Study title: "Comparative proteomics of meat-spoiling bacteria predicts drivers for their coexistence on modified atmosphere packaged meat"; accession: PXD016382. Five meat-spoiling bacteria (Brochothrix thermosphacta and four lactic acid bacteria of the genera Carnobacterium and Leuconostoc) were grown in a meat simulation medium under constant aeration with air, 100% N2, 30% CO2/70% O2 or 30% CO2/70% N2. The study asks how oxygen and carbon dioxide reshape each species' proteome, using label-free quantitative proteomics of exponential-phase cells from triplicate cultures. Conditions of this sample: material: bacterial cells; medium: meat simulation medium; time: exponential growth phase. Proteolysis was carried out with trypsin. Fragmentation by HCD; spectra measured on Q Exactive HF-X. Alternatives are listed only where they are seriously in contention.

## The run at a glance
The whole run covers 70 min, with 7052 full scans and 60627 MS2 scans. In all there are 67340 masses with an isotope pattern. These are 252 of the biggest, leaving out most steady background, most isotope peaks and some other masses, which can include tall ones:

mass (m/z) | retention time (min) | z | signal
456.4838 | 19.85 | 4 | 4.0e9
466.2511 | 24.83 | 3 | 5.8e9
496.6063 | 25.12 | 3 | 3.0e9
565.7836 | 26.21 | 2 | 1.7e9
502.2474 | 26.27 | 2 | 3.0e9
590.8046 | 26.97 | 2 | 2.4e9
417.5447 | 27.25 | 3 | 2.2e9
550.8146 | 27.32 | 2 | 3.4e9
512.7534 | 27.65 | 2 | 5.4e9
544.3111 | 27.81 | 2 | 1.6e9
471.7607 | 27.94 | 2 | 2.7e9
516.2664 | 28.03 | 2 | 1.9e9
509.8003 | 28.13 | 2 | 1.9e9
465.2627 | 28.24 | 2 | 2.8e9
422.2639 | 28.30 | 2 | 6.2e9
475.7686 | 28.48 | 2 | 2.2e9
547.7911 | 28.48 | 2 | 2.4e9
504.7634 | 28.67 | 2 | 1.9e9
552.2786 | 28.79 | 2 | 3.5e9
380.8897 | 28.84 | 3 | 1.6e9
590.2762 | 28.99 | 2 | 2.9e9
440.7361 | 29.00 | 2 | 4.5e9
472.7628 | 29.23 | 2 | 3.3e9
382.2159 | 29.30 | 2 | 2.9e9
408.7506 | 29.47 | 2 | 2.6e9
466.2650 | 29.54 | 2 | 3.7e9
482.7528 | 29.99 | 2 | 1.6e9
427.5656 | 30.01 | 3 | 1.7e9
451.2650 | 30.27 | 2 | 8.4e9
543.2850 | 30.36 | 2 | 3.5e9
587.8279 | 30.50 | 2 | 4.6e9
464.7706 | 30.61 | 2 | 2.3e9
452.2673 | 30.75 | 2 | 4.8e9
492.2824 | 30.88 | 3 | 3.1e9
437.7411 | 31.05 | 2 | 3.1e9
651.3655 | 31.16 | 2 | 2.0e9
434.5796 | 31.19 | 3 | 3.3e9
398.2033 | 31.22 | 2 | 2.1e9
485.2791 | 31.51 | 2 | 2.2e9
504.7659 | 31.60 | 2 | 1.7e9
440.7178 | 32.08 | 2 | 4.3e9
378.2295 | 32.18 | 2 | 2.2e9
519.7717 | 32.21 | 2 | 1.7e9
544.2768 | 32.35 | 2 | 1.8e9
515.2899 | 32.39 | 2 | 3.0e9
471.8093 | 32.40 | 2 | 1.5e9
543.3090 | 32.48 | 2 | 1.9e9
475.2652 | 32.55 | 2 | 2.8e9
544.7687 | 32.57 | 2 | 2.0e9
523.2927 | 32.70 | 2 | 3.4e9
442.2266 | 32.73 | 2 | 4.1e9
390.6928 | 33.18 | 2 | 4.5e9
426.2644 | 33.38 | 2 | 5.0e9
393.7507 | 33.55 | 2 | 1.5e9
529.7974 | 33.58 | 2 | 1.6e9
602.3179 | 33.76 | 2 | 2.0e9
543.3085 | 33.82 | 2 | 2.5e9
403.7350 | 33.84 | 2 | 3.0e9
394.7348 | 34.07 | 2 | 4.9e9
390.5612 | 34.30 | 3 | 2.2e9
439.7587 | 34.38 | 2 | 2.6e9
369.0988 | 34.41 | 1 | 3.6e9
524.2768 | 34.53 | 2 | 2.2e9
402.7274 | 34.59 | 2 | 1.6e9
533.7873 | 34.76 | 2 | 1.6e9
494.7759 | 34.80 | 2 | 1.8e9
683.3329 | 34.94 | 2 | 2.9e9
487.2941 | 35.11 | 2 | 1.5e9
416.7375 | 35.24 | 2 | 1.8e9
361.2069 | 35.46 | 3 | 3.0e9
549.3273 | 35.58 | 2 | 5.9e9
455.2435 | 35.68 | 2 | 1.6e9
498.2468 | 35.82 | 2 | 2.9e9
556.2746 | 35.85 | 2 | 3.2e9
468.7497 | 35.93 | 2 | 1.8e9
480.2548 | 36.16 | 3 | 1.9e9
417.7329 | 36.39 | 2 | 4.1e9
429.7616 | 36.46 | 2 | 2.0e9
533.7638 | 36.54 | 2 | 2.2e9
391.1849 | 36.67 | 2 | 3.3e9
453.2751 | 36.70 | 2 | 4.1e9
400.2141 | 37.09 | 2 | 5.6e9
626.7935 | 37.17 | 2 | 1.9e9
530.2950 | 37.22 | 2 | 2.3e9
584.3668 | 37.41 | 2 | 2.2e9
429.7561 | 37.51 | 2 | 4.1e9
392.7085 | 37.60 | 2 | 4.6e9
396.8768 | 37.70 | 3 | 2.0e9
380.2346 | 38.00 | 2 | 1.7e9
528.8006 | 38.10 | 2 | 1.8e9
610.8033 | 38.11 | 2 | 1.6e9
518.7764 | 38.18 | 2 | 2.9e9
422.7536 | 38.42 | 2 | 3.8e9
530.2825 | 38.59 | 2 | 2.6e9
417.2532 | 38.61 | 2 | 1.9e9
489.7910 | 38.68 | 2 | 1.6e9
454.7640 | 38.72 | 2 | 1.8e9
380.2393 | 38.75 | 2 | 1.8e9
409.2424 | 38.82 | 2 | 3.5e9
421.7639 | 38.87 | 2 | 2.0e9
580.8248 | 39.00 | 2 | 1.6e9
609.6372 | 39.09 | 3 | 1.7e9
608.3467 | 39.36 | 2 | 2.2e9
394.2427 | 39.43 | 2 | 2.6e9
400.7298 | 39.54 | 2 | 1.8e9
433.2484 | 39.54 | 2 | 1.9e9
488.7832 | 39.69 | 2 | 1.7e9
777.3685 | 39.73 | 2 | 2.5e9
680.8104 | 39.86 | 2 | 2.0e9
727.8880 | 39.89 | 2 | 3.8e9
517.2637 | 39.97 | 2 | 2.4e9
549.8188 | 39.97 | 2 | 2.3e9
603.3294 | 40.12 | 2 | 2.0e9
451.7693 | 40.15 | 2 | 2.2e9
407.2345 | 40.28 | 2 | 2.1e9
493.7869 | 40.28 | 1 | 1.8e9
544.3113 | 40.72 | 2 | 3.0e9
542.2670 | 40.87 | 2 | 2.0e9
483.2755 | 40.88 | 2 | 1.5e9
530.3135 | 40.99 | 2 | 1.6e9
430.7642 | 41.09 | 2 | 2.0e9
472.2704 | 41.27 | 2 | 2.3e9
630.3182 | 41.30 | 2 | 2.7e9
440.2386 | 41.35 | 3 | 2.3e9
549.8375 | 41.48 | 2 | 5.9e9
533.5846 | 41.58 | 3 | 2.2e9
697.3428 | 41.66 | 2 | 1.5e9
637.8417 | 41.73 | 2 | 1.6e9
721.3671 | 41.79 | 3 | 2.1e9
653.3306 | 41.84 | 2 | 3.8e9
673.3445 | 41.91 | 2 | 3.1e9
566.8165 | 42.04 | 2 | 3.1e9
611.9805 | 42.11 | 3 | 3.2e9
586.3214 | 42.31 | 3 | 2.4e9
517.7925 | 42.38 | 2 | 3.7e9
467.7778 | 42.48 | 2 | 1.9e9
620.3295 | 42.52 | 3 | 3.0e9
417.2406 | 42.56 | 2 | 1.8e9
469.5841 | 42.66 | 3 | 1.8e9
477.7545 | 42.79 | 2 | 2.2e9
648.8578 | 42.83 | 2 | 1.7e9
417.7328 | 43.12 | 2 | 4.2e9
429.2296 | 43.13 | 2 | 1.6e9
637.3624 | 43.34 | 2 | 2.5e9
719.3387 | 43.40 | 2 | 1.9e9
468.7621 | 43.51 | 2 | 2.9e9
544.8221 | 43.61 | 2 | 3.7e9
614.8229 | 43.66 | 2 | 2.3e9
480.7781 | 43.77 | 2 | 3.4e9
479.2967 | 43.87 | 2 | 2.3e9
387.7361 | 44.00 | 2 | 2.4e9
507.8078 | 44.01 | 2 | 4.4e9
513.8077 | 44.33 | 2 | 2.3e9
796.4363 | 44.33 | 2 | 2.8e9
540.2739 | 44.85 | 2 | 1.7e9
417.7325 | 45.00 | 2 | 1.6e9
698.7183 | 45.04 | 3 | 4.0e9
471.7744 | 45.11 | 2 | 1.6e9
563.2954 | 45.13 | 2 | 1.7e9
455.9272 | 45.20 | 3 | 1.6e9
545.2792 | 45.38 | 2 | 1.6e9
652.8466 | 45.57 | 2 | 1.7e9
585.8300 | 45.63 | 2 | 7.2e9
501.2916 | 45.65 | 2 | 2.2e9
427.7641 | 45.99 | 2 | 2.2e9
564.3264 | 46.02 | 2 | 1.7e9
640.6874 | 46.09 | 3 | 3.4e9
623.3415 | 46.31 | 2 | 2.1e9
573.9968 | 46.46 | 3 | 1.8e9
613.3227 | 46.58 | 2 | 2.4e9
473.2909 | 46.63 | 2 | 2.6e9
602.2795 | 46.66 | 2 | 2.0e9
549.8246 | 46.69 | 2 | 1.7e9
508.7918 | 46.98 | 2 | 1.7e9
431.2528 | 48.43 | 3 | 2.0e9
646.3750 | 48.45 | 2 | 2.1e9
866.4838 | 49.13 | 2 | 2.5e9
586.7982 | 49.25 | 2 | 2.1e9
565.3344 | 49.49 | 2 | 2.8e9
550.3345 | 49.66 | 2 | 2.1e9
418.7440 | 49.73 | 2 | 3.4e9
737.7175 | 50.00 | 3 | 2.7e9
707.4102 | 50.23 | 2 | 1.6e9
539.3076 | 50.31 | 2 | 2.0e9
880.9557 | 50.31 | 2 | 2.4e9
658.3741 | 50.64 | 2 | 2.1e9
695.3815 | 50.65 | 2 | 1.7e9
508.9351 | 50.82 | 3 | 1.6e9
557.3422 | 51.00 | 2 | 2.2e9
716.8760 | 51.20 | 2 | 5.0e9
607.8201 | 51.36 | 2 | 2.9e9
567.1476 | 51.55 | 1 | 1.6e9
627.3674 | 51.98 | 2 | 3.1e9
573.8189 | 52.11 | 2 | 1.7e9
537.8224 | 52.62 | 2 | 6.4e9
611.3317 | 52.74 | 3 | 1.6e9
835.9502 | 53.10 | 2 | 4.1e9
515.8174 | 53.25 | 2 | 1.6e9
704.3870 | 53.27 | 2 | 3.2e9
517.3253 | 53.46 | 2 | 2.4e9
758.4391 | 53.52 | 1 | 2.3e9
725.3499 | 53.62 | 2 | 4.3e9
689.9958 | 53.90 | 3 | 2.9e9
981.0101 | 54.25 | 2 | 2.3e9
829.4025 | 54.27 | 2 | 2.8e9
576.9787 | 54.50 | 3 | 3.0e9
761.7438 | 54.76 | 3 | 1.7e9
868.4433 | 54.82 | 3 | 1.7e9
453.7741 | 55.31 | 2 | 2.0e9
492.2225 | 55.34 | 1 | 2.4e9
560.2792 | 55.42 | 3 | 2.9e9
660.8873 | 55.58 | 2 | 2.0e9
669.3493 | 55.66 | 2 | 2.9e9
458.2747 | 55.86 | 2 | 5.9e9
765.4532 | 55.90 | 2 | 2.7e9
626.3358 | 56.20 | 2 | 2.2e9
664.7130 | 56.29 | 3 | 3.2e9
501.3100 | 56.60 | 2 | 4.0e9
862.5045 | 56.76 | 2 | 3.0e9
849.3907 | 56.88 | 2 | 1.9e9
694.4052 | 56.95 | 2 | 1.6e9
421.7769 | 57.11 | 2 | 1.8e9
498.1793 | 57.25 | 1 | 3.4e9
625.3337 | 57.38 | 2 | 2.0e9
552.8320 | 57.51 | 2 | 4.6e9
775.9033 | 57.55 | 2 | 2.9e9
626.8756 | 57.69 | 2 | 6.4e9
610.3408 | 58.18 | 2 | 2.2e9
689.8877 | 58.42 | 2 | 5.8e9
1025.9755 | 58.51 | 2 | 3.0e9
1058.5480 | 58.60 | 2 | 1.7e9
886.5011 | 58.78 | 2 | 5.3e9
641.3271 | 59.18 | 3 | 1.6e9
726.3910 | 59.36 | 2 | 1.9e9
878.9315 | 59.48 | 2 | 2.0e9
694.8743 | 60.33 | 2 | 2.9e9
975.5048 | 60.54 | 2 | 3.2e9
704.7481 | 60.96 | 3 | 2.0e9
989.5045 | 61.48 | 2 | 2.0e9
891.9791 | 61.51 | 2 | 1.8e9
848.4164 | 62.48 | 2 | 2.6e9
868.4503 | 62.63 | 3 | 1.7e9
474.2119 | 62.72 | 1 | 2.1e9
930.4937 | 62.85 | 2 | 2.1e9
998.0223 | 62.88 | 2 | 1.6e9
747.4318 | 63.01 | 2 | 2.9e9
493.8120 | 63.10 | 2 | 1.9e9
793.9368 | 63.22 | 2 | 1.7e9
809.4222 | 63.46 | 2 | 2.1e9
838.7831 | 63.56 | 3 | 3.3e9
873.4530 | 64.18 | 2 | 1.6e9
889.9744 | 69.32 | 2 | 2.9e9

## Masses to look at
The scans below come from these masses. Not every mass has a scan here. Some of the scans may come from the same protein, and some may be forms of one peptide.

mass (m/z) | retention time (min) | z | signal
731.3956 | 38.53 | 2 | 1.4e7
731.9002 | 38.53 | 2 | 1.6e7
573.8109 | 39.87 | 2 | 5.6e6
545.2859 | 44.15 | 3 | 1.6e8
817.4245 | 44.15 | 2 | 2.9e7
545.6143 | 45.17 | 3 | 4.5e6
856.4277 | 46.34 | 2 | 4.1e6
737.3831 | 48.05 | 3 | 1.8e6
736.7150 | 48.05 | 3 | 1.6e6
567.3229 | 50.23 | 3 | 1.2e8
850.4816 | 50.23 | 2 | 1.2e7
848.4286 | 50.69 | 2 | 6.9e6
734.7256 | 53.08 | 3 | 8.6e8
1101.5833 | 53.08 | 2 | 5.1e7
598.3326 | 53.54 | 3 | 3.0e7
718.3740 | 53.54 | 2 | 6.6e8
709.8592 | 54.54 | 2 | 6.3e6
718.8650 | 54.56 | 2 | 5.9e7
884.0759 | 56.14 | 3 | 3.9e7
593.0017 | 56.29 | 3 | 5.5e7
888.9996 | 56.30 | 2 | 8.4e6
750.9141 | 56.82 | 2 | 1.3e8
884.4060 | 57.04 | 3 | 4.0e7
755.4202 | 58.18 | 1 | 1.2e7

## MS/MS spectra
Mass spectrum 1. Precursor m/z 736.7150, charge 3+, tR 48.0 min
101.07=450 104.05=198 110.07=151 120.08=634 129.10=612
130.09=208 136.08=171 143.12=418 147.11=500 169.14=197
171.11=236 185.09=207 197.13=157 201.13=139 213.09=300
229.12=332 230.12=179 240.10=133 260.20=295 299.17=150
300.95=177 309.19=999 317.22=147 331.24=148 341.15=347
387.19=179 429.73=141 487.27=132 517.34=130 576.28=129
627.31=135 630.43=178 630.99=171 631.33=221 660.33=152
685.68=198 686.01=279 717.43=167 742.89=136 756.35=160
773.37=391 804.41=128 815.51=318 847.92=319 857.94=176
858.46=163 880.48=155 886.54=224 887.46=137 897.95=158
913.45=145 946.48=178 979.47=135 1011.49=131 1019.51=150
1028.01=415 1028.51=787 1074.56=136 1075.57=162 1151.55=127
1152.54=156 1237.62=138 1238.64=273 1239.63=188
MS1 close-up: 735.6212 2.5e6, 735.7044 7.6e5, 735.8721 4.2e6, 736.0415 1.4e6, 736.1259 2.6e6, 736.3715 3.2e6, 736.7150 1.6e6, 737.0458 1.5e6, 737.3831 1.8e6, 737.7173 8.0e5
Best match: AVQEGDKDGGAFM[+15.9949]AGQISGLIK
Certainty: fairly confident
From: Probable nitronate monooxygenase (KII88_02130, A0AB35FXT4)
What each peak is: 101.07 (Q immonium); 104.05 (M immonium); 120.08 (F immonium); 129.10 (y1-H2O); 130.09 (y1-NH3); 143.12 (a2); 147.11 (y1); 171.11 (b2); 260.20 (y2); 299.17 (b3); 517.34 (y5); 630.43 (y6); 815.51 (y8); 946.48 (y19-H2O²⁺); 1019.51 (y20²⁺)

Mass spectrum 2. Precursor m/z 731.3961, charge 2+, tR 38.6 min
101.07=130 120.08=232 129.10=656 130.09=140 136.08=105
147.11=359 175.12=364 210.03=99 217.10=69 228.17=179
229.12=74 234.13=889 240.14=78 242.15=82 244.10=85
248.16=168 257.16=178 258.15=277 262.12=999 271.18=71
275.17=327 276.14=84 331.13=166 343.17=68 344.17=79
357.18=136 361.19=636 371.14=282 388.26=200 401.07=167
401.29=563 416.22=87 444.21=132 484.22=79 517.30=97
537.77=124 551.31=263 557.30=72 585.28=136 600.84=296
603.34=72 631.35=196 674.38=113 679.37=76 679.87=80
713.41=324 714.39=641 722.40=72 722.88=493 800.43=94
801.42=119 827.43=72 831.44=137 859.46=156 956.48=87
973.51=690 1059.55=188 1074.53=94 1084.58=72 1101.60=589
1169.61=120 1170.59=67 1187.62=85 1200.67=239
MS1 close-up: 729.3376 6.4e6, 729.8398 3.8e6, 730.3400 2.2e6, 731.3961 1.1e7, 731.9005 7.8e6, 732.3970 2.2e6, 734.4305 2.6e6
Best match: NFVKNEVNELQK
Certainty: confident
From: Probable nitronate monooxygenase (KII88_02130, A0AB35FXT4)
What each peak is: 101.07 (Q immonium); 120.08 (F immonium); 129.10 (y1-H2O); 130.09 (y1-NH3); 147.11 (y1); 228.17 (internal VK); 229.12 (internal EV); 234.13 (a2); 242.15 (internal LQ); 244.10 (internal NE); 257.16 (y2-H2O); 258.15 (y2-NH3); 262.12 (b2); 275.17 (y2); 344.17 (b3-NH3); 357.18 (internal NEL); 361.19 (b3); 388.26 (y3); 517.30 (y4); 537.77 (b9²⁺); 551.31 (y9²⁺); 600.84 (y10²⁺); 631.35 (y5); 674.38 (y11²⁺); 722.40 (precursor-H2O²⁺); 722.88 (precursor-NH3²⁺); 831.44 (b7); 859.46 (y7); 956.48 (y8-NH3); 973.51 (y8); 1074.53 (b9); 1084.58 (y9-NH3); 1101.60 (y9); 1169.61 (b10-H2O); 1170.59 (b10-NH3); 1187.62 (b10); 1200.67 (y10)

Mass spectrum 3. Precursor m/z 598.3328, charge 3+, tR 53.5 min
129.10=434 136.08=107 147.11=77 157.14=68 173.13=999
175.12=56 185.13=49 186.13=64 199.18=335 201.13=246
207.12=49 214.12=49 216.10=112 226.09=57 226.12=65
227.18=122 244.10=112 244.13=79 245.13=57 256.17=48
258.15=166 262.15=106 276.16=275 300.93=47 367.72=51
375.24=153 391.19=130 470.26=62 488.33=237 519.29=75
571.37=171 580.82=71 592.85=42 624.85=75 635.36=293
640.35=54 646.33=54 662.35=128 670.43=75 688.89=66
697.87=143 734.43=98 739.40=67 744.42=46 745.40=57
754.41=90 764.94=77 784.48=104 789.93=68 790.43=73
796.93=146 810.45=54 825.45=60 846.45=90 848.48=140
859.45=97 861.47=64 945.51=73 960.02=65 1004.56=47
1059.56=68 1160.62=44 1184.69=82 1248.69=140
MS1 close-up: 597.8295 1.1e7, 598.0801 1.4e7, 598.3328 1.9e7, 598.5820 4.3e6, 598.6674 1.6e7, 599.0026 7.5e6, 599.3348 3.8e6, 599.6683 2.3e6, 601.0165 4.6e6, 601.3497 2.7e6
Best match: SLTDKPFGVNVM[+15.9949]LLSR
Certainty: confident
From: Probable nitronate monooxygenase (KII88_02130, A0AB35FXT4)
What each peak is: 173.13 (a2); 175.12 (y1); 186.13 (internal VN-CO); 199.18 (internal LL-CO); 201.13 (b2); 214.12 (internal VN); 227.18 (internal LL); 244.13 (internal DK); 245.13 (y2-NH3); 262.15 (y2); 367.72 (y6²⁺); 375.24 (y3); 488.33 (y4); 571.37 (y5-CH4SO); 592.85 (y11-CH4SO²⁺); 624.85 (y11²⁺); 635.36 (y5); 670.43 (y6-CH4SO); 688.89 (y12²⁺); 734.43 (y6); 764.94 (y14-CH4SO²⁺); 784.48 (y7-CH4SO); 796.93 (y14²⁺); 846.45 (b8); 848.48 (y7); 945.51 (b9); 1004.56 (y9); 1059.56 (b10); 1184.69 (y11-CH4SO); 1248.69 (y11)

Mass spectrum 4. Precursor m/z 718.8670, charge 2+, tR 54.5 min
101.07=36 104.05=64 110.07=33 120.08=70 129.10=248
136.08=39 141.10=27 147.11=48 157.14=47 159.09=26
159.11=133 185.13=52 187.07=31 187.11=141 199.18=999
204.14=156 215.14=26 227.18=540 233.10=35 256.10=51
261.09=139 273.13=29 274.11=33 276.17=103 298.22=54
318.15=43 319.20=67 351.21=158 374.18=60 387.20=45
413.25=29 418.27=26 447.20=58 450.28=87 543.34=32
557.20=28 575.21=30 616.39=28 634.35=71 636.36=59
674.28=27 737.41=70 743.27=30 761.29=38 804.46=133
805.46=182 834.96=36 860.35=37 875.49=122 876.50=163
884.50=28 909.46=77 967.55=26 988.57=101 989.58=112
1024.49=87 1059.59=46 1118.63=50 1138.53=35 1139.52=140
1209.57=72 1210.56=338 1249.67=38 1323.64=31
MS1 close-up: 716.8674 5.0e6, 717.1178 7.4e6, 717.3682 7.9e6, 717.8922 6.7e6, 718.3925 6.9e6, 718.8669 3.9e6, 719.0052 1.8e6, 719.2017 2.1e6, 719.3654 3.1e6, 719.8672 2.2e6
Best match: LLADN[+0.9840]GDTWVFKG
Certainty: confident
From: Glucose-6-phosphate 1-dehydrogenase (zwf, A0AB35FZT4)
What each peak is: 120.08 (F immonium); 157.14 (internal LA-CO); 159.09 (W immonium); 185.13 (internal LA); 187.07 (internal AD); 187.11 (y2-NH3); 199.18 (a2); 204.14 (y2); 227.18 (b2); 256.10 (internal GDT-H2O); 274.11 (internal GDT); 276.17 (internal FK); 298.22 (b3); 351.21 (y3); 413.25 (b4); 450.28 (y4); 636.36 (y5); 737.41 (y6); 909.46 (y8); 1024.49 (y9); 1139.52 (y10); 1210.56 (y11); 1323.64 (y12)

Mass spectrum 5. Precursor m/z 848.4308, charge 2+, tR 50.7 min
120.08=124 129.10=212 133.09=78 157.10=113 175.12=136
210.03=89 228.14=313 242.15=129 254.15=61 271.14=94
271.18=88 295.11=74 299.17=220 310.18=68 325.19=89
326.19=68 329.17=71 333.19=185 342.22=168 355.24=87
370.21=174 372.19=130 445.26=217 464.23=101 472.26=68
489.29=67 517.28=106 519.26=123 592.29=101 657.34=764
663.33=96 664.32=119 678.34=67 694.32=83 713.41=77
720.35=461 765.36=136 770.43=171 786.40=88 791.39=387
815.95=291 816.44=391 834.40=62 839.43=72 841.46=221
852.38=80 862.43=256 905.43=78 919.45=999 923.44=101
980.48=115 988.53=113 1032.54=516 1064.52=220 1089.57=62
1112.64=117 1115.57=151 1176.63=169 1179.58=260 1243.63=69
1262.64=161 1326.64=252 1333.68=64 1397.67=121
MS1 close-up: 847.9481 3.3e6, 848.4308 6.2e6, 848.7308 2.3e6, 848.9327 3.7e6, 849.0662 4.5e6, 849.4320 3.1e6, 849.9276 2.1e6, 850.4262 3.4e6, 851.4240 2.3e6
Best match: GVAAAFM[+15.9949]LGAAGAQMGTR
Certainty: confident
From: Probable nitronate monooxygenase (KII88_02130, A0AB35FXT4)
What each peak is: 120.08 (F immonium); 129.10 (a2); 157.10 (b2); 175.12 (y1); 228.14 (b3); 242.15 (internal VAA); 271.14 (internal AAGA); 271.18 (a4); 295.11 (internal FM[+15.9949]); 299.17 (b4); 333.19 (y3); 342.22 (a5); 370.21 (b5); 464.23 (y4); 489.29 (a6); 517.28 (b6); 592.29 (y5); 663.33 (y6); 664.32 (b7); 713.41 (b8-CH4SO); 720.35 (y7); 770.43 (b9-CH4SO); 791.39 (y8); 841.46 (b10-CH4SO); 862.43 (y9); 919.45 (y10); 1032.54 (y11); 1115.57 (y12-CH4SO); 1179.58 (y12); 1262.64 (y13-CH4SO); 1326.64 (y13); 1333.68 (y14-CH4SO); 1397.67 (y14)

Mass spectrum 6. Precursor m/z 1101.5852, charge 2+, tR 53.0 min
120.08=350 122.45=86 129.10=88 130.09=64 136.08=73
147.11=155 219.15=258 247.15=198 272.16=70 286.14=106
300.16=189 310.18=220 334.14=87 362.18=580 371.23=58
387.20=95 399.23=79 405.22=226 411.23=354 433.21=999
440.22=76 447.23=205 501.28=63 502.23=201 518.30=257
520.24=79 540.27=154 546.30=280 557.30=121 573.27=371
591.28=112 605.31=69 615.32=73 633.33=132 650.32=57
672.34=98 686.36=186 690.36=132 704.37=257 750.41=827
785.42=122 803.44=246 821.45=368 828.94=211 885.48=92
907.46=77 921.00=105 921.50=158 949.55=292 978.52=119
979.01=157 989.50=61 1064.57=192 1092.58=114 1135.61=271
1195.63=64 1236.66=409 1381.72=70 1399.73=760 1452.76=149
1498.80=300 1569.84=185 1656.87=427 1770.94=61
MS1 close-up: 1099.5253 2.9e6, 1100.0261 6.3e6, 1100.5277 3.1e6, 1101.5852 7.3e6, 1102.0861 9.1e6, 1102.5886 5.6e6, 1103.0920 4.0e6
Best match: FVDAISAVYTADKAPLETYK
Certainty: confident
From: Glucose-6-phosphate 1-dehydrogenase (zwf, A0AB35FZT4)
What each peak is: 120.08 (F immonium); 129.10 (y1-H2O); 130.09 (y1-NH3); 136.08 (Y immonium); 147.11 (y1); 219.15 (a2); 247.15 (b2); 272.16 (internal AIS); 286.14 (internal VDA); 300.16 (internal DAI); 310.18 (y2); 362.18 (b3); 371.23 (internal ISAV); 399.23 (internal VDAI); 405.22 (a4); 411.23 (y3); 433.21 (b4); 518.30 (a5); 540.27 (y4); 546.30 (b5); 615.32 (b6-H2O); 633.33 (b6); 686.36 (b7-H2O); 704.37 (b7); 750.41 (y6); 785.42 (y14²⁺); 803.44 (b8); 821.45 (y7); 828.94 (y15²⁺); 885.48 (y16²⁺); 921.00 (y17²⁺); 921.50 (y17²⁺+i); 949.55 (y8); 978.52 (y18²⁺); 979.01 (y18²⁺+i); 1064.57 (y9); 1092.58 (precursor-H2O²⁺); 1135.61 (y10); 1236.66 (y11); 1381.72 (b13); 1399.73 (y12); 1452.76 (b14); 1498.80 (y13); 1569.84 (y14); 1656.87 (y15)

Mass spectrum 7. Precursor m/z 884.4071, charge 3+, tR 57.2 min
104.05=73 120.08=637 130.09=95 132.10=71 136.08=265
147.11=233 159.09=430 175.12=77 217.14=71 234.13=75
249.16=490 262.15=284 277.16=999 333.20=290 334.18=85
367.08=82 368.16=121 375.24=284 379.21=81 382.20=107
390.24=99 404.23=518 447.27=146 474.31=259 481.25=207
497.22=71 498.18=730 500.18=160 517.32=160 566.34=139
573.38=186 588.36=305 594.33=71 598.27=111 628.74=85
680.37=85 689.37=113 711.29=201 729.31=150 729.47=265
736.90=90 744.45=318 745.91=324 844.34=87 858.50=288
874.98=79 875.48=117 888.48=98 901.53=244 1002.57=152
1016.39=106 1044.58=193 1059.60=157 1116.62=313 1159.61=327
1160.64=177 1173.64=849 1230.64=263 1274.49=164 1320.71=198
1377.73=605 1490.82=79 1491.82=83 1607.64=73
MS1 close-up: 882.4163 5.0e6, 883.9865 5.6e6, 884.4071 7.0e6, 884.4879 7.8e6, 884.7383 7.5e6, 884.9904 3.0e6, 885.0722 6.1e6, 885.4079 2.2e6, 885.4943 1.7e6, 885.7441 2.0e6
Best match: MIHDTMN[+0.9840]GDGSNFADWNGVAIAWK
Certainty: confident
From: Glucose-6-phosphate 1-dehydrogenase (zwf, A0AB35FZT4)
What each peak is: 104.05 (M immonium); 120.08 (F immonium); 130.09 (y1-NH3); 147.11 (y1); 159.09 (W immonium); 217.14 (a2); 333.20 (y2); 382.20 (b3); 404.23 (y3); 497.22 (b4); 517.32 (y4); 588.36 (y5); 598.27 (b5); 628.74 (b12-H2O²⁺); 711.29 (b13²⁺); 729.31 (b6); 744.45 (y7); 844.34 (b7); 858.50 (y8); 1016.39 (b9); 1044.58 (y9); 1159.61 (y10); 1230.64 (y11); 1274.49 (b12); 1607.64 (b15)

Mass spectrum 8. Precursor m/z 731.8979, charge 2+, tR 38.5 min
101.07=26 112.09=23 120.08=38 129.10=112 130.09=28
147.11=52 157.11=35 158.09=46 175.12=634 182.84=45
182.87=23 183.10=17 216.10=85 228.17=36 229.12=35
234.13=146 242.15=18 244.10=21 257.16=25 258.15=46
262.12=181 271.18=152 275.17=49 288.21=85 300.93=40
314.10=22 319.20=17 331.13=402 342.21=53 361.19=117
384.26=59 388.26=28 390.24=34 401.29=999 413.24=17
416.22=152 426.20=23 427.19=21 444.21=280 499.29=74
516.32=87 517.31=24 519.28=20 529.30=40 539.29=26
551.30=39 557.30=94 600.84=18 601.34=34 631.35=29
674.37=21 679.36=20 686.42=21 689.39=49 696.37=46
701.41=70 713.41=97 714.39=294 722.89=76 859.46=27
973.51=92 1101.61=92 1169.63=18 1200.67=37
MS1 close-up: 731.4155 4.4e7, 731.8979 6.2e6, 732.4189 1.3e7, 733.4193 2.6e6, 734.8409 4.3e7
Best match: NFVKNEVNELQK via the M+1 peak
Certainty: confident
From: Probable nitronate monooxygenase (KII88_02130, A0AB35FXT4)
What each peak is: 101.07 (Q immonium); 120.08 (F immonium); 129.10 (y1-H2O); 130.09 (y1-NH3); 147.11 (y1); 234.13 (a2); 257.16 (y2-H2O); 258.15 (y2-NH3); 262.12 (b2); 275.17 (y2); 361.19 (b3); 388.26 (y3); 499.29 (y4-H2O); 551.30 (y9²⁺); 600.84 (y10²⁺); 631.35 (y5); 674.37 (y11²⁺); 722.89 (precursor-NH3²⁺); 859.46 (y7); 973.51 (y8); 1101.61 (y9); 1200.67 (y10)

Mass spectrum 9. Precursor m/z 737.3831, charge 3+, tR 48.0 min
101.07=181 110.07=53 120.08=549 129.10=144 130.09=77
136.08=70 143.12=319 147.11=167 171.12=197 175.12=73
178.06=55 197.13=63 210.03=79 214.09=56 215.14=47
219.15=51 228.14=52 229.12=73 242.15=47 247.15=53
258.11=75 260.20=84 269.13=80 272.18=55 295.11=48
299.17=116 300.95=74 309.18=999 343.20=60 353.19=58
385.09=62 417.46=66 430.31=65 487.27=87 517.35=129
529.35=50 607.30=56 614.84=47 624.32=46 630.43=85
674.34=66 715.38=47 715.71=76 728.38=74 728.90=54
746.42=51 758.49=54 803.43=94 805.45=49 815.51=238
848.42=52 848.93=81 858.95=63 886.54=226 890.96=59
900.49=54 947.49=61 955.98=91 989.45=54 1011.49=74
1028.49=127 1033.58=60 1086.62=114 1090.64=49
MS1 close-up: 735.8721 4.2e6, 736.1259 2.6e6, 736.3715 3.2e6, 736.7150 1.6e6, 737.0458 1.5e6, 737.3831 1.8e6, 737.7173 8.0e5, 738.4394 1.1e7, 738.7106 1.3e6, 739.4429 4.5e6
Best match: AVQEGDKDGGAFM[+15.9949]AGQISGLIK via the M+2 peak
Certainty: confident
From: Probable nitronate monooxygenase (KII88_02130, A0AB35FXT4)
What each peak is: 101.07 (Q immonium); 120.08 (F immonium); 129.10 (y1-H2O); 130.09 (y1-NH3); 143.12 (a2); 147.11 (y1); 171.12 (b2); 260.20 (y2); 299.17 (b3); 430.31 (y4); 630.43 (y6); 715.38 (precursor-CH4SO³⁺); 715.71 (precursor-CH4SO³⁺+i); 758.49 (y7); 815.51 (y8); 858.95 (y18-CH4SO²⁺); 886.54 (y9); 890.96 (y18²⁺); 1033.58 (y10)

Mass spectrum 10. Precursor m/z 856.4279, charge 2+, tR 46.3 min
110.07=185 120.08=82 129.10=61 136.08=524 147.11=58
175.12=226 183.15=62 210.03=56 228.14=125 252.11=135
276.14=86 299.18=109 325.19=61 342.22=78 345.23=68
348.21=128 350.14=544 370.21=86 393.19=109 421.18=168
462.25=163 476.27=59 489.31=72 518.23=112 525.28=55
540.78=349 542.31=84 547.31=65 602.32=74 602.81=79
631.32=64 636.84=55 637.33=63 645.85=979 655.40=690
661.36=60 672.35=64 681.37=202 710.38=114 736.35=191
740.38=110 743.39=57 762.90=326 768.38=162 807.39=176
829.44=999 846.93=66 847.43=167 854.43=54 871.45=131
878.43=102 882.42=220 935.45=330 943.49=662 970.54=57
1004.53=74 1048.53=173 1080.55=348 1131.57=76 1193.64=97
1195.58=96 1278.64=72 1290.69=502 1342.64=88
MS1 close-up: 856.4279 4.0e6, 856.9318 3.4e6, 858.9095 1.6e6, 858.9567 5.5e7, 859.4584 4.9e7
Relative to scan 5, the neutral mass is about 15.99 Da heavier. Shared peaks include scan 5's b3, b4, b5 and y1. Shifted by that mass: scan 5's y7 to 736.35, y8 to 807.39, y9 to 878.43, y10 to 935.45, y11 to 1048.53.
Best match: GVAAAFM[+15.9949]LGAAGAQM[+15.9949]GTR
Certainty: fairly confident
From: Probable nitronate monooxygenase (KII88_02130, A0AB35FXT4)
What each peak is: 120.08 (F immonium); 129.10 (a2); 175.12 (y1); 228.14 (b3); 299.18 (b4); 342.22 (a5); 370.21 (b5); 672.35 (y7-CH4SO); 736.35 (y7); 743.39 (y8-CH4SO); 807.39 (y8); 847.43 (precursor-H2O²⁺); 871.45 (y10-CH4SO); 878.43 (y9); 935.45 (y10); 1048.53 (y11); 1131.57 (y12-CH4SO); 1195.58 (y12); 1278.64 (y13-CH4SO); 1342.64 (y13)

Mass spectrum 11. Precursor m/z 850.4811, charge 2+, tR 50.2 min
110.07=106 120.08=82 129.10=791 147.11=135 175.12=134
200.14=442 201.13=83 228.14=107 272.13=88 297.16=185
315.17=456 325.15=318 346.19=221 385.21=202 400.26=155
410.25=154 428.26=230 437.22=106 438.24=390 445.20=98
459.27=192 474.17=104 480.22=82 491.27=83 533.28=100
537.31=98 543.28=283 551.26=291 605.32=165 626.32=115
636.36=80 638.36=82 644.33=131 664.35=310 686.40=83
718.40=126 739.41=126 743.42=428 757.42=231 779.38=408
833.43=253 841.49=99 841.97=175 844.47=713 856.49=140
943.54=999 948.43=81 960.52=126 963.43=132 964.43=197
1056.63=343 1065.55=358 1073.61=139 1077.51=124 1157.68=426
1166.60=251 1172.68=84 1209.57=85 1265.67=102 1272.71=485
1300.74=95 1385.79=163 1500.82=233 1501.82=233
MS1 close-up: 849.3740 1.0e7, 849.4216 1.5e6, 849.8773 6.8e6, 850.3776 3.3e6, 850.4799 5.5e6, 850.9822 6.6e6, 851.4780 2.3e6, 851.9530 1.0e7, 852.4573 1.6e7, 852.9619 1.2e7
Best match: AKDIDTIVTGNILGNR
Certainty: confident
From: Probable nitronate monooxygenase (KII88_02130, A0AB35FXT4)
What each peak is: 175.12 (y1); 200.14 (b2); 201.13 (internal VT); 228.14 (internal NI); 297.16 (b3-H2O); 315.17 (b3); 346.19 (y3); 400.26 (a4); 410.25 (b4-H2O); 428.26 (b4); 445.20 (internal DIDT); 459.27 (y4); 543.28 (b5); 626.32 (b6-H2O); 644.33 (b6); 686.40 (y6); 739.41 (b7-H2O); 743.42 (y7); 757.42 (b7); 841.97 (precursor-NH3²⁺); 844.47 (y8); 856.49 (b8); 943.54 (y9); 1056.63 (y10); 1157.68 (y11); 1272.71 (y12); 1385.79 (y13); 1500.82 (y14); 1501.82 (y14+i)
Probably co-isolated: TNSVQVLTLNSELQR (2+, m/z 851.47): 960.52 (y8); 1073.61 (y9); 1172.68 (y10); 1300.74 (y11)

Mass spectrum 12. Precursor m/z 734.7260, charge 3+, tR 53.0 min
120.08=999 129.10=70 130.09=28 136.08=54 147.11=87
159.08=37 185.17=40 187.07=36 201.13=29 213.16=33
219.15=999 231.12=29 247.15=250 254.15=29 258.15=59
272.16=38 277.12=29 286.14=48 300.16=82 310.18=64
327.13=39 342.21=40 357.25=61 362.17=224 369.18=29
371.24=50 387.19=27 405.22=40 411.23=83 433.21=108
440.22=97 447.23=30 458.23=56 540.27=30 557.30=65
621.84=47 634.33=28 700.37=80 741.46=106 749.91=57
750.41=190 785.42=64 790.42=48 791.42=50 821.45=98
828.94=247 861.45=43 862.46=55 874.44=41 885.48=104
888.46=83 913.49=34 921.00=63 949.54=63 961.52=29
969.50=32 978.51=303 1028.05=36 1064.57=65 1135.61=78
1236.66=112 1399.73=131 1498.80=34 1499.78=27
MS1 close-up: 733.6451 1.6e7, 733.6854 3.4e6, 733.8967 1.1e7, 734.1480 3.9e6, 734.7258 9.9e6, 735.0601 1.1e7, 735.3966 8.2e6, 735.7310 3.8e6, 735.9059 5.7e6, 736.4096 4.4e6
Same neutral mass as scan 6, at another charge and at about the same time. Shared peaks include scan 6's y11, y12, y13, y14²⁺, y15²⁺, y16²⁺, y17²⁺ and y18²⁺.
Best match: FVDAISAVYTADKAPLETYK
Certainty: confident
From: Glucose-6-phosphate 1-dehydrogenase (zwf, A0AB35FZT4)
What each peak is: 120.08 (F immonium); 129.10 (y1-H2O); 130.09 (y1-NH3); 136.08 (Y immonium); 147.11 (y1); 159.08 (internal SA); 187.07 (internal DA); 201.13 (internal IS); 219.15 (a2); 247.15 (b2); 254.15 (internal AIS-H2O); 258.15 (internal SAV); 272.16 (internal AIS); 286.14 (internal VDA); 300.16 (internal DAI); 310.18 (y2); 362.17 (b3); 387.19 (internal DAIS); 405.22 (a4); 411.23 (y3); 433.21 (b4); 540.27 (y4); 700.37 (y12²⁺); 749.91 (y13²⁺); 750.41 (y6); 785.42 (y14²⁺); 821.45 (y7); 828.94 (y15²⁺); 885.48 (y16²⁺); 921.00 (y17²⁺); 949.54 (y8); 969.50 (y18-H2O²⁺); 978.51 (y18²⁺); 1028.05 (y19²⁺); 1064.57 (y9); 1135.61 (y10); 1236.66 (y11); 1399.73 (y12); 1498.80 (y13)

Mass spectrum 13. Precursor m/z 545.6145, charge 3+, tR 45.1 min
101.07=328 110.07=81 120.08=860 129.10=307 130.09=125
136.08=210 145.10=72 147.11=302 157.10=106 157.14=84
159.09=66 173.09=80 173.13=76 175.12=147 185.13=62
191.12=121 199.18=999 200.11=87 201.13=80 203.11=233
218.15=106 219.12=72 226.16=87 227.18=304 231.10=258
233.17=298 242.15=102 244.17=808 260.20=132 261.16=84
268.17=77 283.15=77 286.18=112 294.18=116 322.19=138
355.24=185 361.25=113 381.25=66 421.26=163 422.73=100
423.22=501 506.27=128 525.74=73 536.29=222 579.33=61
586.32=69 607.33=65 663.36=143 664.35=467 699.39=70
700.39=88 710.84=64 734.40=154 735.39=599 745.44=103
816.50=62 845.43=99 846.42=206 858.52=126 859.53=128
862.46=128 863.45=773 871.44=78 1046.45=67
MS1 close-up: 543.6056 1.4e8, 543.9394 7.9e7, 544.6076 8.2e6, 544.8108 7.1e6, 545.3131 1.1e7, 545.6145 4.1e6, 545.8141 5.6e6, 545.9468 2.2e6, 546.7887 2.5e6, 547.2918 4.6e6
Best match: FLTATESEIHPN[+0.9840]FK
Certainty: doubtful
Alternative assignments: IVSRNEM[+15.9949]IDEDVAK - doubtful
From: Probable nitronate monooxygenase (KII88_02130, A0AB35FXT4), if the peptide is right
What each peak is (best match): 110.07 (H immonium); 120.08 (F immonium); 129.10 (y1-H2O); 130.09 (y1-NH3); 147.11 (y1); 233.17 (a2); 261.16 (b2); 294.18 (y2); 506.27 (y4)

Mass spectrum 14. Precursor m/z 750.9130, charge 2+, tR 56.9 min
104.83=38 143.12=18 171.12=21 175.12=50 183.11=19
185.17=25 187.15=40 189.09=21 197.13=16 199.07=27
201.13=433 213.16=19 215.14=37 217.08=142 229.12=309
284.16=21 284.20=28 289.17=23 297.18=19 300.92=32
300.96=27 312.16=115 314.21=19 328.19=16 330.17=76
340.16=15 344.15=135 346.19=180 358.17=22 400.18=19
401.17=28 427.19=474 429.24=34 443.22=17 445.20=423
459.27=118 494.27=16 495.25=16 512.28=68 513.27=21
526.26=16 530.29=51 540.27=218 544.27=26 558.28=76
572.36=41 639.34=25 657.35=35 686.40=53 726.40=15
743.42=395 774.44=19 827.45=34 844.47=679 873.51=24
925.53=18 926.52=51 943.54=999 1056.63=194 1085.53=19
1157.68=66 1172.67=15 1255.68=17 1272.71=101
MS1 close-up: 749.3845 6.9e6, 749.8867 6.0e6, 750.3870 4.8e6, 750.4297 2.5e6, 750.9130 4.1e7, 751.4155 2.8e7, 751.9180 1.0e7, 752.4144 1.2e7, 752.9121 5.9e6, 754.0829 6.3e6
Relative to scan 11, the neutral mass is about 199.14 Da lighter. The peaks in common include that scan's y4, y6, y7, y8, y9, y10, y11 and y12. Moved by the same mass: that scan's b4 to 229.12 (b2 here), b5 to 344.15 (b3 here), b6 to 445.20 (b4 here), b7 to 558.28 (b5 here), b8 to 657.35 (b6 here).
Best match: DIDTIVTGNILGNR
Certainty: confident
From: Probable nitronate monooxygenase (KII88_02130, A0AB35FXT4)
What each peak is: 143.12 (internal LG-CO); 171.12 (internal LG); 175.12 (y1); 185.17 (internal IV-CO); 187.15 (internal TI-CO); 189.09 (internal DT-CO); 197.13 (internal TI-H2O); 199.07 (internal DT-H2O); 201.13 (a2); 213.16 (internal IV); 215.14 (internal TI); 217.08 (internal DT); 229.12 (b2); 284.20 (internal ILG); 289.17 (y2); 312.16 (internal IDT-H2O); 314.21 (internal TIV); 330.17 (internal IDT); 344.15 (b3); 346.19 (y3); 427.19 (b4-H2O); 429.24 (internal DTIV); 445.20 (b4); 459.27 (y4); 530.29 (a5); 540.27 (b5-H2O); 558.28 (b5); 572.36 (y5); 639.34 (b6-H2O); 657.35 (b6); 686.40 (y6); 726.40 (y7-NH3); 743.42 (y7); 827.45 (y8-NH3); 844.47 (y8); 925.53 (y9-H2O); 926.52 (y9-NH3); 943.54 (y9); 1056.63 (y10); 1157.68 (y11); 1255.68 (y12-NH3); 1272.71 (y12)
Probably co-isolated: EVVDLAVEIGQTVK (2+, m/z 750.43): 328.19 (b3); 443.22 (b4); 774.44 (y7); 873.51 (y8); 1172.67 (y11)

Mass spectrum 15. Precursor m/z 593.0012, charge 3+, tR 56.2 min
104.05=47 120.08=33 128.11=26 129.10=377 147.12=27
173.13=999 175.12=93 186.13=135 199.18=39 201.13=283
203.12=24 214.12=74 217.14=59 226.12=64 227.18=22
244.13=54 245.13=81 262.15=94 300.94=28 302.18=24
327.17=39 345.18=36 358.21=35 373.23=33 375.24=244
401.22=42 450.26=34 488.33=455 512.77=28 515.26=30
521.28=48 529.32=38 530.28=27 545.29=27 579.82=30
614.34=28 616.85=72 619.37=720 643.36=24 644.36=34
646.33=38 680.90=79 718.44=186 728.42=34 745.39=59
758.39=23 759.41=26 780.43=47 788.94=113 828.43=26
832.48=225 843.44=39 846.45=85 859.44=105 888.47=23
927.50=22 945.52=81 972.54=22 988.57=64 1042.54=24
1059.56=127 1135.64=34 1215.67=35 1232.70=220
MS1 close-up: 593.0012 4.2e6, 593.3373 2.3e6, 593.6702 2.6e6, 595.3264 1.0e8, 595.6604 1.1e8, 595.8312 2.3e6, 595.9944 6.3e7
Against scan 3, the neutral mass is about 15.99 Da lighter. Recurring here: scan 3's b2, b8, b9, b10, y1, y2, y3 and y4. Shifted by that mass: scan 3's y5 to 619.37, y6 to 718.44, y7 to 832.48, y9 to 988.57, y11 to 1232.70.
Best match: SLTDKPFGVNVMLLSR
Certainty: confident
From: Probable nitronate monooxygenase (KII88_02130, A0AB35FXT4)
What each peak is: 104.05 (M immonium); 120.08 (F immonium); 173.13 (a2); 175.12 (y1); 186.13 (internal VN-CO); 199.18 (internal LL-CO); 201.13 (b2); 214.12 (internal VN); 217.14 (internal PF-CO); 227.18 (internal LL); 244.13 (internal DK); 245.13 (internal PF); 262.15 (y2); 302.18 (b3); 327.17 (internal TDK-H2O); 345.18 (internal TDK); 358.21 (y3-NH3); 373.23 (internal KPF); 375.24 (y3); 401.22 (internal PFGV); 488.33 (y4); 521.28 (b10-H2O²⁺); 530.28 (b10²⁺); 579.82 (b11²⁺); 614.34 (internal PFGVNV); 616.85 (y11²⁺); 619.37 (y5); 680.90 (y12²⁺); 718.44 (y6); 780.43 (y14-NH3²⁺); 788.94 (y14²⁺); 828.43 (b8-H2O); 832.48 (y7); 846.45 (b8); 927.50 (b9-H2O); 945.52 (b9); 988.57 (y9); 1042.54 (b10-NH3); 1059.56 (b10); 1135.64 (y10); 1215.67 (y11-NH3); 1232.70 (y11)

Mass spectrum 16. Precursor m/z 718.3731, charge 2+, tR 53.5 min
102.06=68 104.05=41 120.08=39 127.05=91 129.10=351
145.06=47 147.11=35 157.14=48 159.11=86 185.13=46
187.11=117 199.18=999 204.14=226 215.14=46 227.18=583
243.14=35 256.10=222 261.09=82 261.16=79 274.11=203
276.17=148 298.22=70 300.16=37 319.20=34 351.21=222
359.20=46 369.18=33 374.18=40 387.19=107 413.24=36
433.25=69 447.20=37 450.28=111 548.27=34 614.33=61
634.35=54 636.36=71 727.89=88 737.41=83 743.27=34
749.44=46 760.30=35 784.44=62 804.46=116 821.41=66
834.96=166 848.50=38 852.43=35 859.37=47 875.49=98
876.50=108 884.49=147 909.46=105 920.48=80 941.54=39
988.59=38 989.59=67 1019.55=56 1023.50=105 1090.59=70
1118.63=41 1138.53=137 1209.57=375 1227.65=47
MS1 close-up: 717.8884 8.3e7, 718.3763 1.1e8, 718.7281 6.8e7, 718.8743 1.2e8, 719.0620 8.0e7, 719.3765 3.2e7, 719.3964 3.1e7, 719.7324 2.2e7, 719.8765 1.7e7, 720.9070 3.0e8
Against scan 4, this peptide measures about 0.99 Da lighter. Shared peaks include that scan's b3, b4, y2, y3, y4, y5, y6 and y8. Moved by the same mass: scan 4's y9 to 1023.50, y10 to 1138.53, y11 to 1209.57.
Best match: LLADNGDTWVFKG
Certainty: confident
From: Glucose-6-phosphate 1-dehydrogenase (zwf, A0AB35FZT4)
What each peak is: 120.08 (F immonium); 157.14 (internal LA-CO); 185.13 (internal LA); 187.11 (y2-NH3); 199.18 (a2); 204.14 (y2); 227.18 (b2); 256.10 (internal GDT-H2O); 274.11 (internal GDT); 276.17 (internal FK); 298.22 (b3); 300.16 (internal LAD); 351.21 (y3); 413.24 (b4); 433.25 (y4-NH3); 450.28 (y4); 636.36 (y5); 737.41 (y6); 852.43 (y7); 909.46 (y8); 1023.50 (y9); 1138.53 (y10); 1209.57 (y11)

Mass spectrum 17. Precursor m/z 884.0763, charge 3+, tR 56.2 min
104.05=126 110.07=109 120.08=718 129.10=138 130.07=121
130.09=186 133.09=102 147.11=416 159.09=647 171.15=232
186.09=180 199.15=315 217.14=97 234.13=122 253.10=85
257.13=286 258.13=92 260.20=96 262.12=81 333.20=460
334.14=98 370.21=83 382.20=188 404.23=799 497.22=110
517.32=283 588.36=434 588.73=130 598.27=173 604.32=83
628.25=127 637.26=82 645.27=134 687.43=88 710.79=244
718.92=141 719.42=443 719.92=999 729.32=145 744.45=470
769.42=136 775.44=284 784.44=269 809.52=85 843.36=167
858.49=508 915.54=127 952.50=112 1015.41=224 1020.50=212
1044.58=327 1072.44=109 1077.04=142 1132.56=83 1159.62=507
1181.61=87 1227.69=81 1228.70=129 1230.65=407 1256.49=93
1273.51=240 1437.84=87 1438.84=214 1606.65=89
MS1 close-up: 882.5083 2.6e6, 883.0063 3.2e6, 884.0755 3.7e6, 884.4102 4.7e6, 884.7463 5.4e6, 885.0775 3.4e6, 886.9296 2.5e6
Relative to scan 7, this peptide measures about 0.99 Da lighter. The peaks in common include scan 7's y2, y3, y4, y5, y7, y8, y9 and y11. Moved by the same mass, divided by the ion's charge: scan 7's b7 to 843.36, b9 to 1015.41, b12 to 1273.51, b13²⁺ to 710.79, b15 to 1606.65.
Best match: MIHDTMNGDGSNFADWNGVAIAWK
Certainty: confident
From: Glucose-6-phosphate 1-dehydrogenase (zwf, A0AB35FZT4)
What each peak is: 104.05 (M immonium); 110.07 (H immonium); 120.08 (F immonium); 129.10 (y1-H2O); 130.09 (y1-NH3); 147.11 (y1); 159.09 (W immonium); 217.14 (a2); 234.13 (internal NF-CO); 253.10 (internal HD); 258.13 (internal AW); 262.12 (internal NF); 333.20 (y2); 334.14 (internal FAD); 382.20 (b3); 404.23 (y3); 497.22 (b4); 517.32 (y4); 588.36 (y5); 598.27 (b5); 637.26 (b12²⁺); 687.43 (y6); 710.79 (b13²⁺); 729.32 (b6); 744.45 (y7); 843.36 (b7); 858.49 (y8); 1015.41 (b9); 1044.58 (y9); 1072.44 (b10); 1230.65 (y11); 1256.49 (b12-NH3); 1273.51 (b12); 1606.65 (b15)

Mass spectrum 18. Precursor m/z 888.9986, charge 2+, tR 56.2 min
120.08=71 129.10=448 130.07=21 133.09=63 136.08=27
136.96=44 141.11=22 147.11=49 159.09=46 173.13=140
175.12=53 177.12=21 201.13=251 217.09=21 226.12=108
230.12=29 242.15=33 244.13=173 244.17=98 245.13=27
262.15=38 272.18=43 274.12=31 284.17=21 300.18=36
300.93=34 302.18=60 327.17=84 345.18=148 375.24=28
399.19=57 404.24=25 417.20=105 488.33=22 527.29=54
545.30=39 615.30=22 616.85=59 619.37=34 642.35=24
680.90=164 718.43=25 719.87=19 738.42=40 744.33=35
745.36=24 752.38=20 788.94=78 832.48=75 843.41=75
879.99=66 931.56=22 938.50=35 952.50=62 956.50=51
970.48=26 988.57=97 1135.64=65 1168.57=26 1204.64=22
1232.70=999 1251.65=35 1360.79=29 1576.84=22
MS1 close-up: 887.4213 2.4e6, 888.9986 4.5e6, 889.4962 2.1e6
The same neutral mass as scan 15, in a different charge state and at about the same time. The peaks in common include scan 15's y6, y7, y9, y10, y11, y11²⁺, y12²⁺ and y14²⁺.
Best match: SLTDKPFGVNVMLLSR
Certainty: confident
From: Probable nitronate monooxygenase (KII88_02130, A0AB35FXT4)
What each peak is: 120.08 (F immonium); 173.13 (a2); 175.12 (y1); 201.13 (b2); 217.09 (internal TD); 244.13 (internal DK); 245.13 (internal PF); 262.15 (y2); 284.17 (b3-H2O); 302.18 (b3); 327.17 (internal TDK-H2O); 345.18 (internal TDK); 375.24 (y3); 399.19 (b4-H2O); 417.20 (b4); 488.33 (y4); 527.29 (b5-H2O); 545.30 (b5); 616.85 (y11²⁺); 619.37 (y5); 642.35 (b6); 680.90 (y12²⁺); 718.43 (y6); 738.42 (y13²⁺); 788.94 (y14²⁺); 832.48 (y7); 879.99 (precursor-H2O²⁺); 931.56 (y8); 988.57 (y9); 1135.64 (y10); 1232.70 (y11); 1360.79 (y12)

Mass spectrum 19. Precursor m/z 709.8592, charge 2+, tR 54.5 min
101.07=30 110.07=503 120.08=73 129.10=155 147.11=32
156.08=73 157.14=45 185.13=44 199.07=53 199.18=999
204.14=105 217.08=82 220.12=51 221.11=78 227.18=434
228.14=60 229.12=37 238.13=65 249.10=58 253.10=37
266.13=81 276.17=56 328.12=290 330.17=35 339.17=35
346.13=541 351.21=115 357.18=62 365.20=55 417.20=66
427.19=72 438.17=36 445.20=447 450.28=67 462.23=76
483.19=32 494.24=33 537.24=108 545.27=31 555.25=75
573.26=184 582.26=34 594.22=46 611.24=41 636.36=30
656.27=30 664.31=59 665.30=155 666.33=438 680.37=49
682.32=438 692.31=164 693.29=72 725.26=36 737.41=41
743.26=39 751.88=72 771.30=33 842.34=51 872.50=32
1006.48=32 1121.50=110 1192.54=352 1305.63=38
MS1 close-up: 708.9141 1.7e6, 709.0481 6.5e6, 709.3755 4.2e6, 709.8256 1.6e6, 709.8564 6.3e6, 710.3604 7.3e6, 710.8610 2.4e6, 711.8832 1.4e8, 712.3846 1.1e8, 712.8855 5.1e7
Relative to scan 16, this peptide measures about 17.03 Da lighter. Shared peaks include that scan's b2, y2, y3, y4, y5 and y6. Shifted by that mass: that scan's y9 to 1006.48, y10 to 1121.50, y11 to 1192.54.
Best match: LLADN[-17.0265]GDTWVFKG
Certainty: leaning
From: Glucose-6-phosphate 1-dehydrogenase (zwf, A0AB35FZT4), if the peptide is right
What each peak is: 120.08 (F immonium); 199.18 (a2); 204.14 (y2); 227.18 (b2); 351.21 (y3); 450.28 (y4); 636.36 (y5); 664.31 (b7-H2O); 737.41 (y6); 1006.48 (y9); 1121.50 (y10); 1192.54 (y11); 1305.63 (y12)

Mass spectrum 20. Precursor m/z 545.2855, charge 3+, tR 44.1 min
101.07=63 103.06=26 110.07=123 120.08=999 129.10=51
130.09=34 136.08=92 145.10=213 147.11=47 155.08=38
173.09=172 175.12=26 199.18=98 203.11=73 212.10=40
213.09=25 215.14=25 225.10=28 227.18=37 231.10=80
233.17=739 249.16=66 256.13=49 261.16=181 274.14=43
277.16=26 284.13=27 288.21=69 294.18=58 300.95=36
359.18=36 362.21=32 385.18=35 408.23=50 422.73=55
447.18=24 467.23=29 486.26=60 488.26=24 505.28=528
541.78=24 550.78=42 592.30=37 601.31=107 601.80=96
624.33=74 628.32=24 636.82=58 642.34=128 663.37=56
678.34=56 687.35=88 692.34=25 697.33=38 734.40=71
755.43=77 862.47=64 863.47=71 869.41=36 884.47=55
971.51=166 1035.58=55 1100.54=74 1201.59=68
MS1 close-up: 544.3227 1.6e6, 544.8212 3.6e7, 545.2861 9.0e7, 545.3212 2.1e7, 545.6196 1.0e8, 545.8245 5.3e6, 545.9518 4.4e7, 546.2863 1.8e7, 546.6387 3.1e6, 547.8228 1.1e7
Best match: FLTATESEIHPNFK
Certainty: confident
From: Probable nitronate monooxygenase (KII88_02130, A0AB35FXT4)
What each peak is: 110.07 (H immonium); 120.08 (F immonium); 129.10 (y1-H2O); 130.09 (y1-NH3); 145.10 (internal TA-CO); 147.11 (y1); 155.08 (internal TA-H2O); 173.09 (internal TA); 203.11 (internal TE-CO); 212.10 (internal PN); 213.09 (internal TE-H2O); 215.14 (internal LT); 231.10 (internal TE); 233.17 (a2); 256.13 (internal TAT-H2O); 261.16 (b2); 274.14 (internal TAT); 277.16 (y2-NH3); 294.18 (y2); 359.18 (internal PNF); 362.21 (b3); 408.23 (y3); 447.18 (internal TESE); 467.23 (internal SEIH); 486.26 (y8²⁺); 505.28 (y4); 541.78 (y9-H2O²⁺); 550.78 (y9²⁺); 592.30 (y10-H2O²⁺); 601.31 (y10²⁺); 636.82 (y11²⁺); 642.34 (y5); 678.34 (y12-H2O²⁺); 687.35 (y12²⁺); 755.43 (y6); 884.47 (y7); 971.51 (y8); 1100.54 (y9); 1201.59 (y10)

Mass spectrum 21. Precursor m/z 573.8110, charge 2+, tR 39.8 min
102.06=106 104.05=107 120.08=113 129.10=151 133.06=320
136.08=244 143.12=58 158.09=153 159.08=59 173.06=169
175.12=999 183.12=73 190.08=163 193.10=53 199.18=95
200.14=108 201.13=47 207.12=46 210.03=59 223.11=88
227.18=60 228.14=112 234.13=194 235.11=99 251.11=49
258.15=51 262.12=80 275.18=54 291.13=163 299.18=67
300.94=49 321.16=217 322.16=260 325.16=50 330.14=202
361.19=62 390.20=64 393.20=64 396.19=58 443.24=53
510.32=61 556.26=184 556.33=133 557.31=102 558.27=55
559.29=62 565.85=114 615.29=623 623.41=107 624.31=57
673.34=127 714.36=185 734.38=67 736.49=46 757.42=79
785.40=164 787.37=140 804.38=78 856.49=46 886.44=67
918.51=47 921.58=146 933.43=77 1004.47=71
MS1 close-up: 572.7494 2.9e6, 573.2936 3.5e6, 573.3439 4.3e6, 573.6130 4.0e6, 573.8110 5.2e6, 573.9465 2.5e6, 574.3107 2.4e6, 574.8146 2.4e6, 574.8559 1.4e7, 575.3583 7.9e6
Compared with scan 11, this peptide measures about 553.34 Da lighter. Recurring here: that scan's b2, b7 and b8. Shifted by that mass: scan 11's y6 to 133.06 (y1 here), y7 to 190.08 (y2 here), y8 to 291.13 (y3 here), y9 to 390.20 (y4 here).
Best match: AKDIDTIVTGN
Certainty: fairly confident
From: Probable nitronate monooxygenase (KII88_02130, A0AB35FXT4)
What each peak is: 133.06 (y1); 173.06 (y2-NH3); 183.12 (b2-NH3); 190.08 (y2); 200.14 (b2); 291.13 (y3); 390.20 (y4); 757.42 (b7); 856.49 (b8)

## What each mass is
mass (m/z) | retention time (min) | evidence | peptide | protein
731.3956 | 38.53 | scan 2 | NFVKNEVNELQK | Probable nitronate monooxygenase (A0AB35FXT4)
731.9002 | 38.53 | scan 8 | NFVKNEVNELQK via the M+1 peak | Probable nitronate monooxygenase (A0AB35FXT4)
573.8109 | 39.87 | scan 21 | AKDIDTIVTGN | Probable nitronate monooxygenase (A0AB35FXT4)
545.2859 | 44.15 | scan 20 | FLTATESEIHPNFK | Probable nitronate monooxygenase (A0AB35FXT4)
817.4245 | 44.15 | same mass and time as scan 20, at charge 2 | FLTATESEIHPNFK | Probable nitronate monooxygenase (A0AB35FXT4)
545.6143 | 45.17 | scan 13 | FLTATESEIHPN[+0.9840]FK (only a guess) | Probable nitronate monooxygenase (A0AB35FXT4), if the peptide is right
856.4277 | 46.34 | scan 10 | GVAAAFM[+15.9949]LGAAGAQM[+15.9949]GTR | Probable nitronate monooxygenase (A0AB35FXT4)
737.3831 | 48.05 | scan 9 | AVQEGDKDGGAFM[+15.9949]AGQISGLIK via the M+2 peak | Probable nitronate monooxygenase (A0AB35FXT4)
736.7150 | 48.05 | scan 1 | AVQEGDKDGGAFM[+15.9949]AGQISGLIK | Probable nitronate monooxygenase (A0AB35FXT4)
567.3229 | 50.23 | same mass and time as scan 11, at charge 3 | AKDIDTIVTGNILGNR | Probable nitronate monooxygenase (A0AB35FXT4)
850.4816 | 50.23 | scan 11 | AKDIDTIVTGNILGNR | Probable nitronate monooxygenase (A0AB35FXT4)
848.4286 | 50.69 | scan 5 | GVAAAFM[+15.9949]LGAAGAQMGTR | Probable nitronate monooxygenase (A0AB35FXT4)
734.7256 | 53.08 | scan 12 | FVDAISAVYTADKAPLETYK | zwf
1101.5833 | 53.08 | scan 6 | FVDAISAVYTADKAPLETYK | zwf
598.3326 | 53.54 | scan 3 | SLTDKPFGVNVM[+15.9949]LLSR | Probable nitronate monooxygenase (A0AB35FXT4)
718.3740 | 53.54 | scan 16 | LLADNGDTWVFKG | zwf
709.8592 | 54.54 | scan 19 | LLADN[-17.0265]GDTWVFKG (uncertain) | zwf, if the peptide is right
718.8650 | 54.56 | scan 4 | LLADN[+0.9840]GDTWVFKG | zwf
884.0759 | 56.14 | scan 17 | MIHDTMNGDGSNFADWNGVAIAWK | zwf
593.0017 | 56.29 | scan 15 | SLTDKPFGVNVMLLSR | Probable nitronate monooxygenase (A0AB35FXT4)
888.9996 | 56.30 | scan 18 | SLTDKPFGVNVMLLSR | Probable nitronate monooxygenase (A0AB35FXT4)
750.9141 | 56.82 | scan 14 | DIDTIVTGNILGNR | Probable nitronate monooxygenase (A0AB35FXT4)
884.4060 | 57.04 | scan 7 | MIHDTMN[+0.9840]GDGSNFADWNGVAIAWK | zwf
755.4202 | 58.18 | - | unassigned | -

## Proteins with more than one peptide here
- Scans 1, 2, 3, 5, 8, 9, 10, 11, 14, 15, 18, 20 and 21: 8 peptides of Probable nitronate monooxygenase (KII88_02130, A0AB35FXT4). These scans cover residues 64-79, 180-211, 217-232, 243-254 and 273-294 of its 321 residues. Scan 13 may belong here too.
- Scans 4, 6, 7, 12, 16 and 17: 3 peptides of Glucose-6-phosphate 1-dehydrogenase (zwf, A0AB35FZT4). These scans cover residues 419-462 and 474-486 of its 486 residues. Scan 19 may belong here too.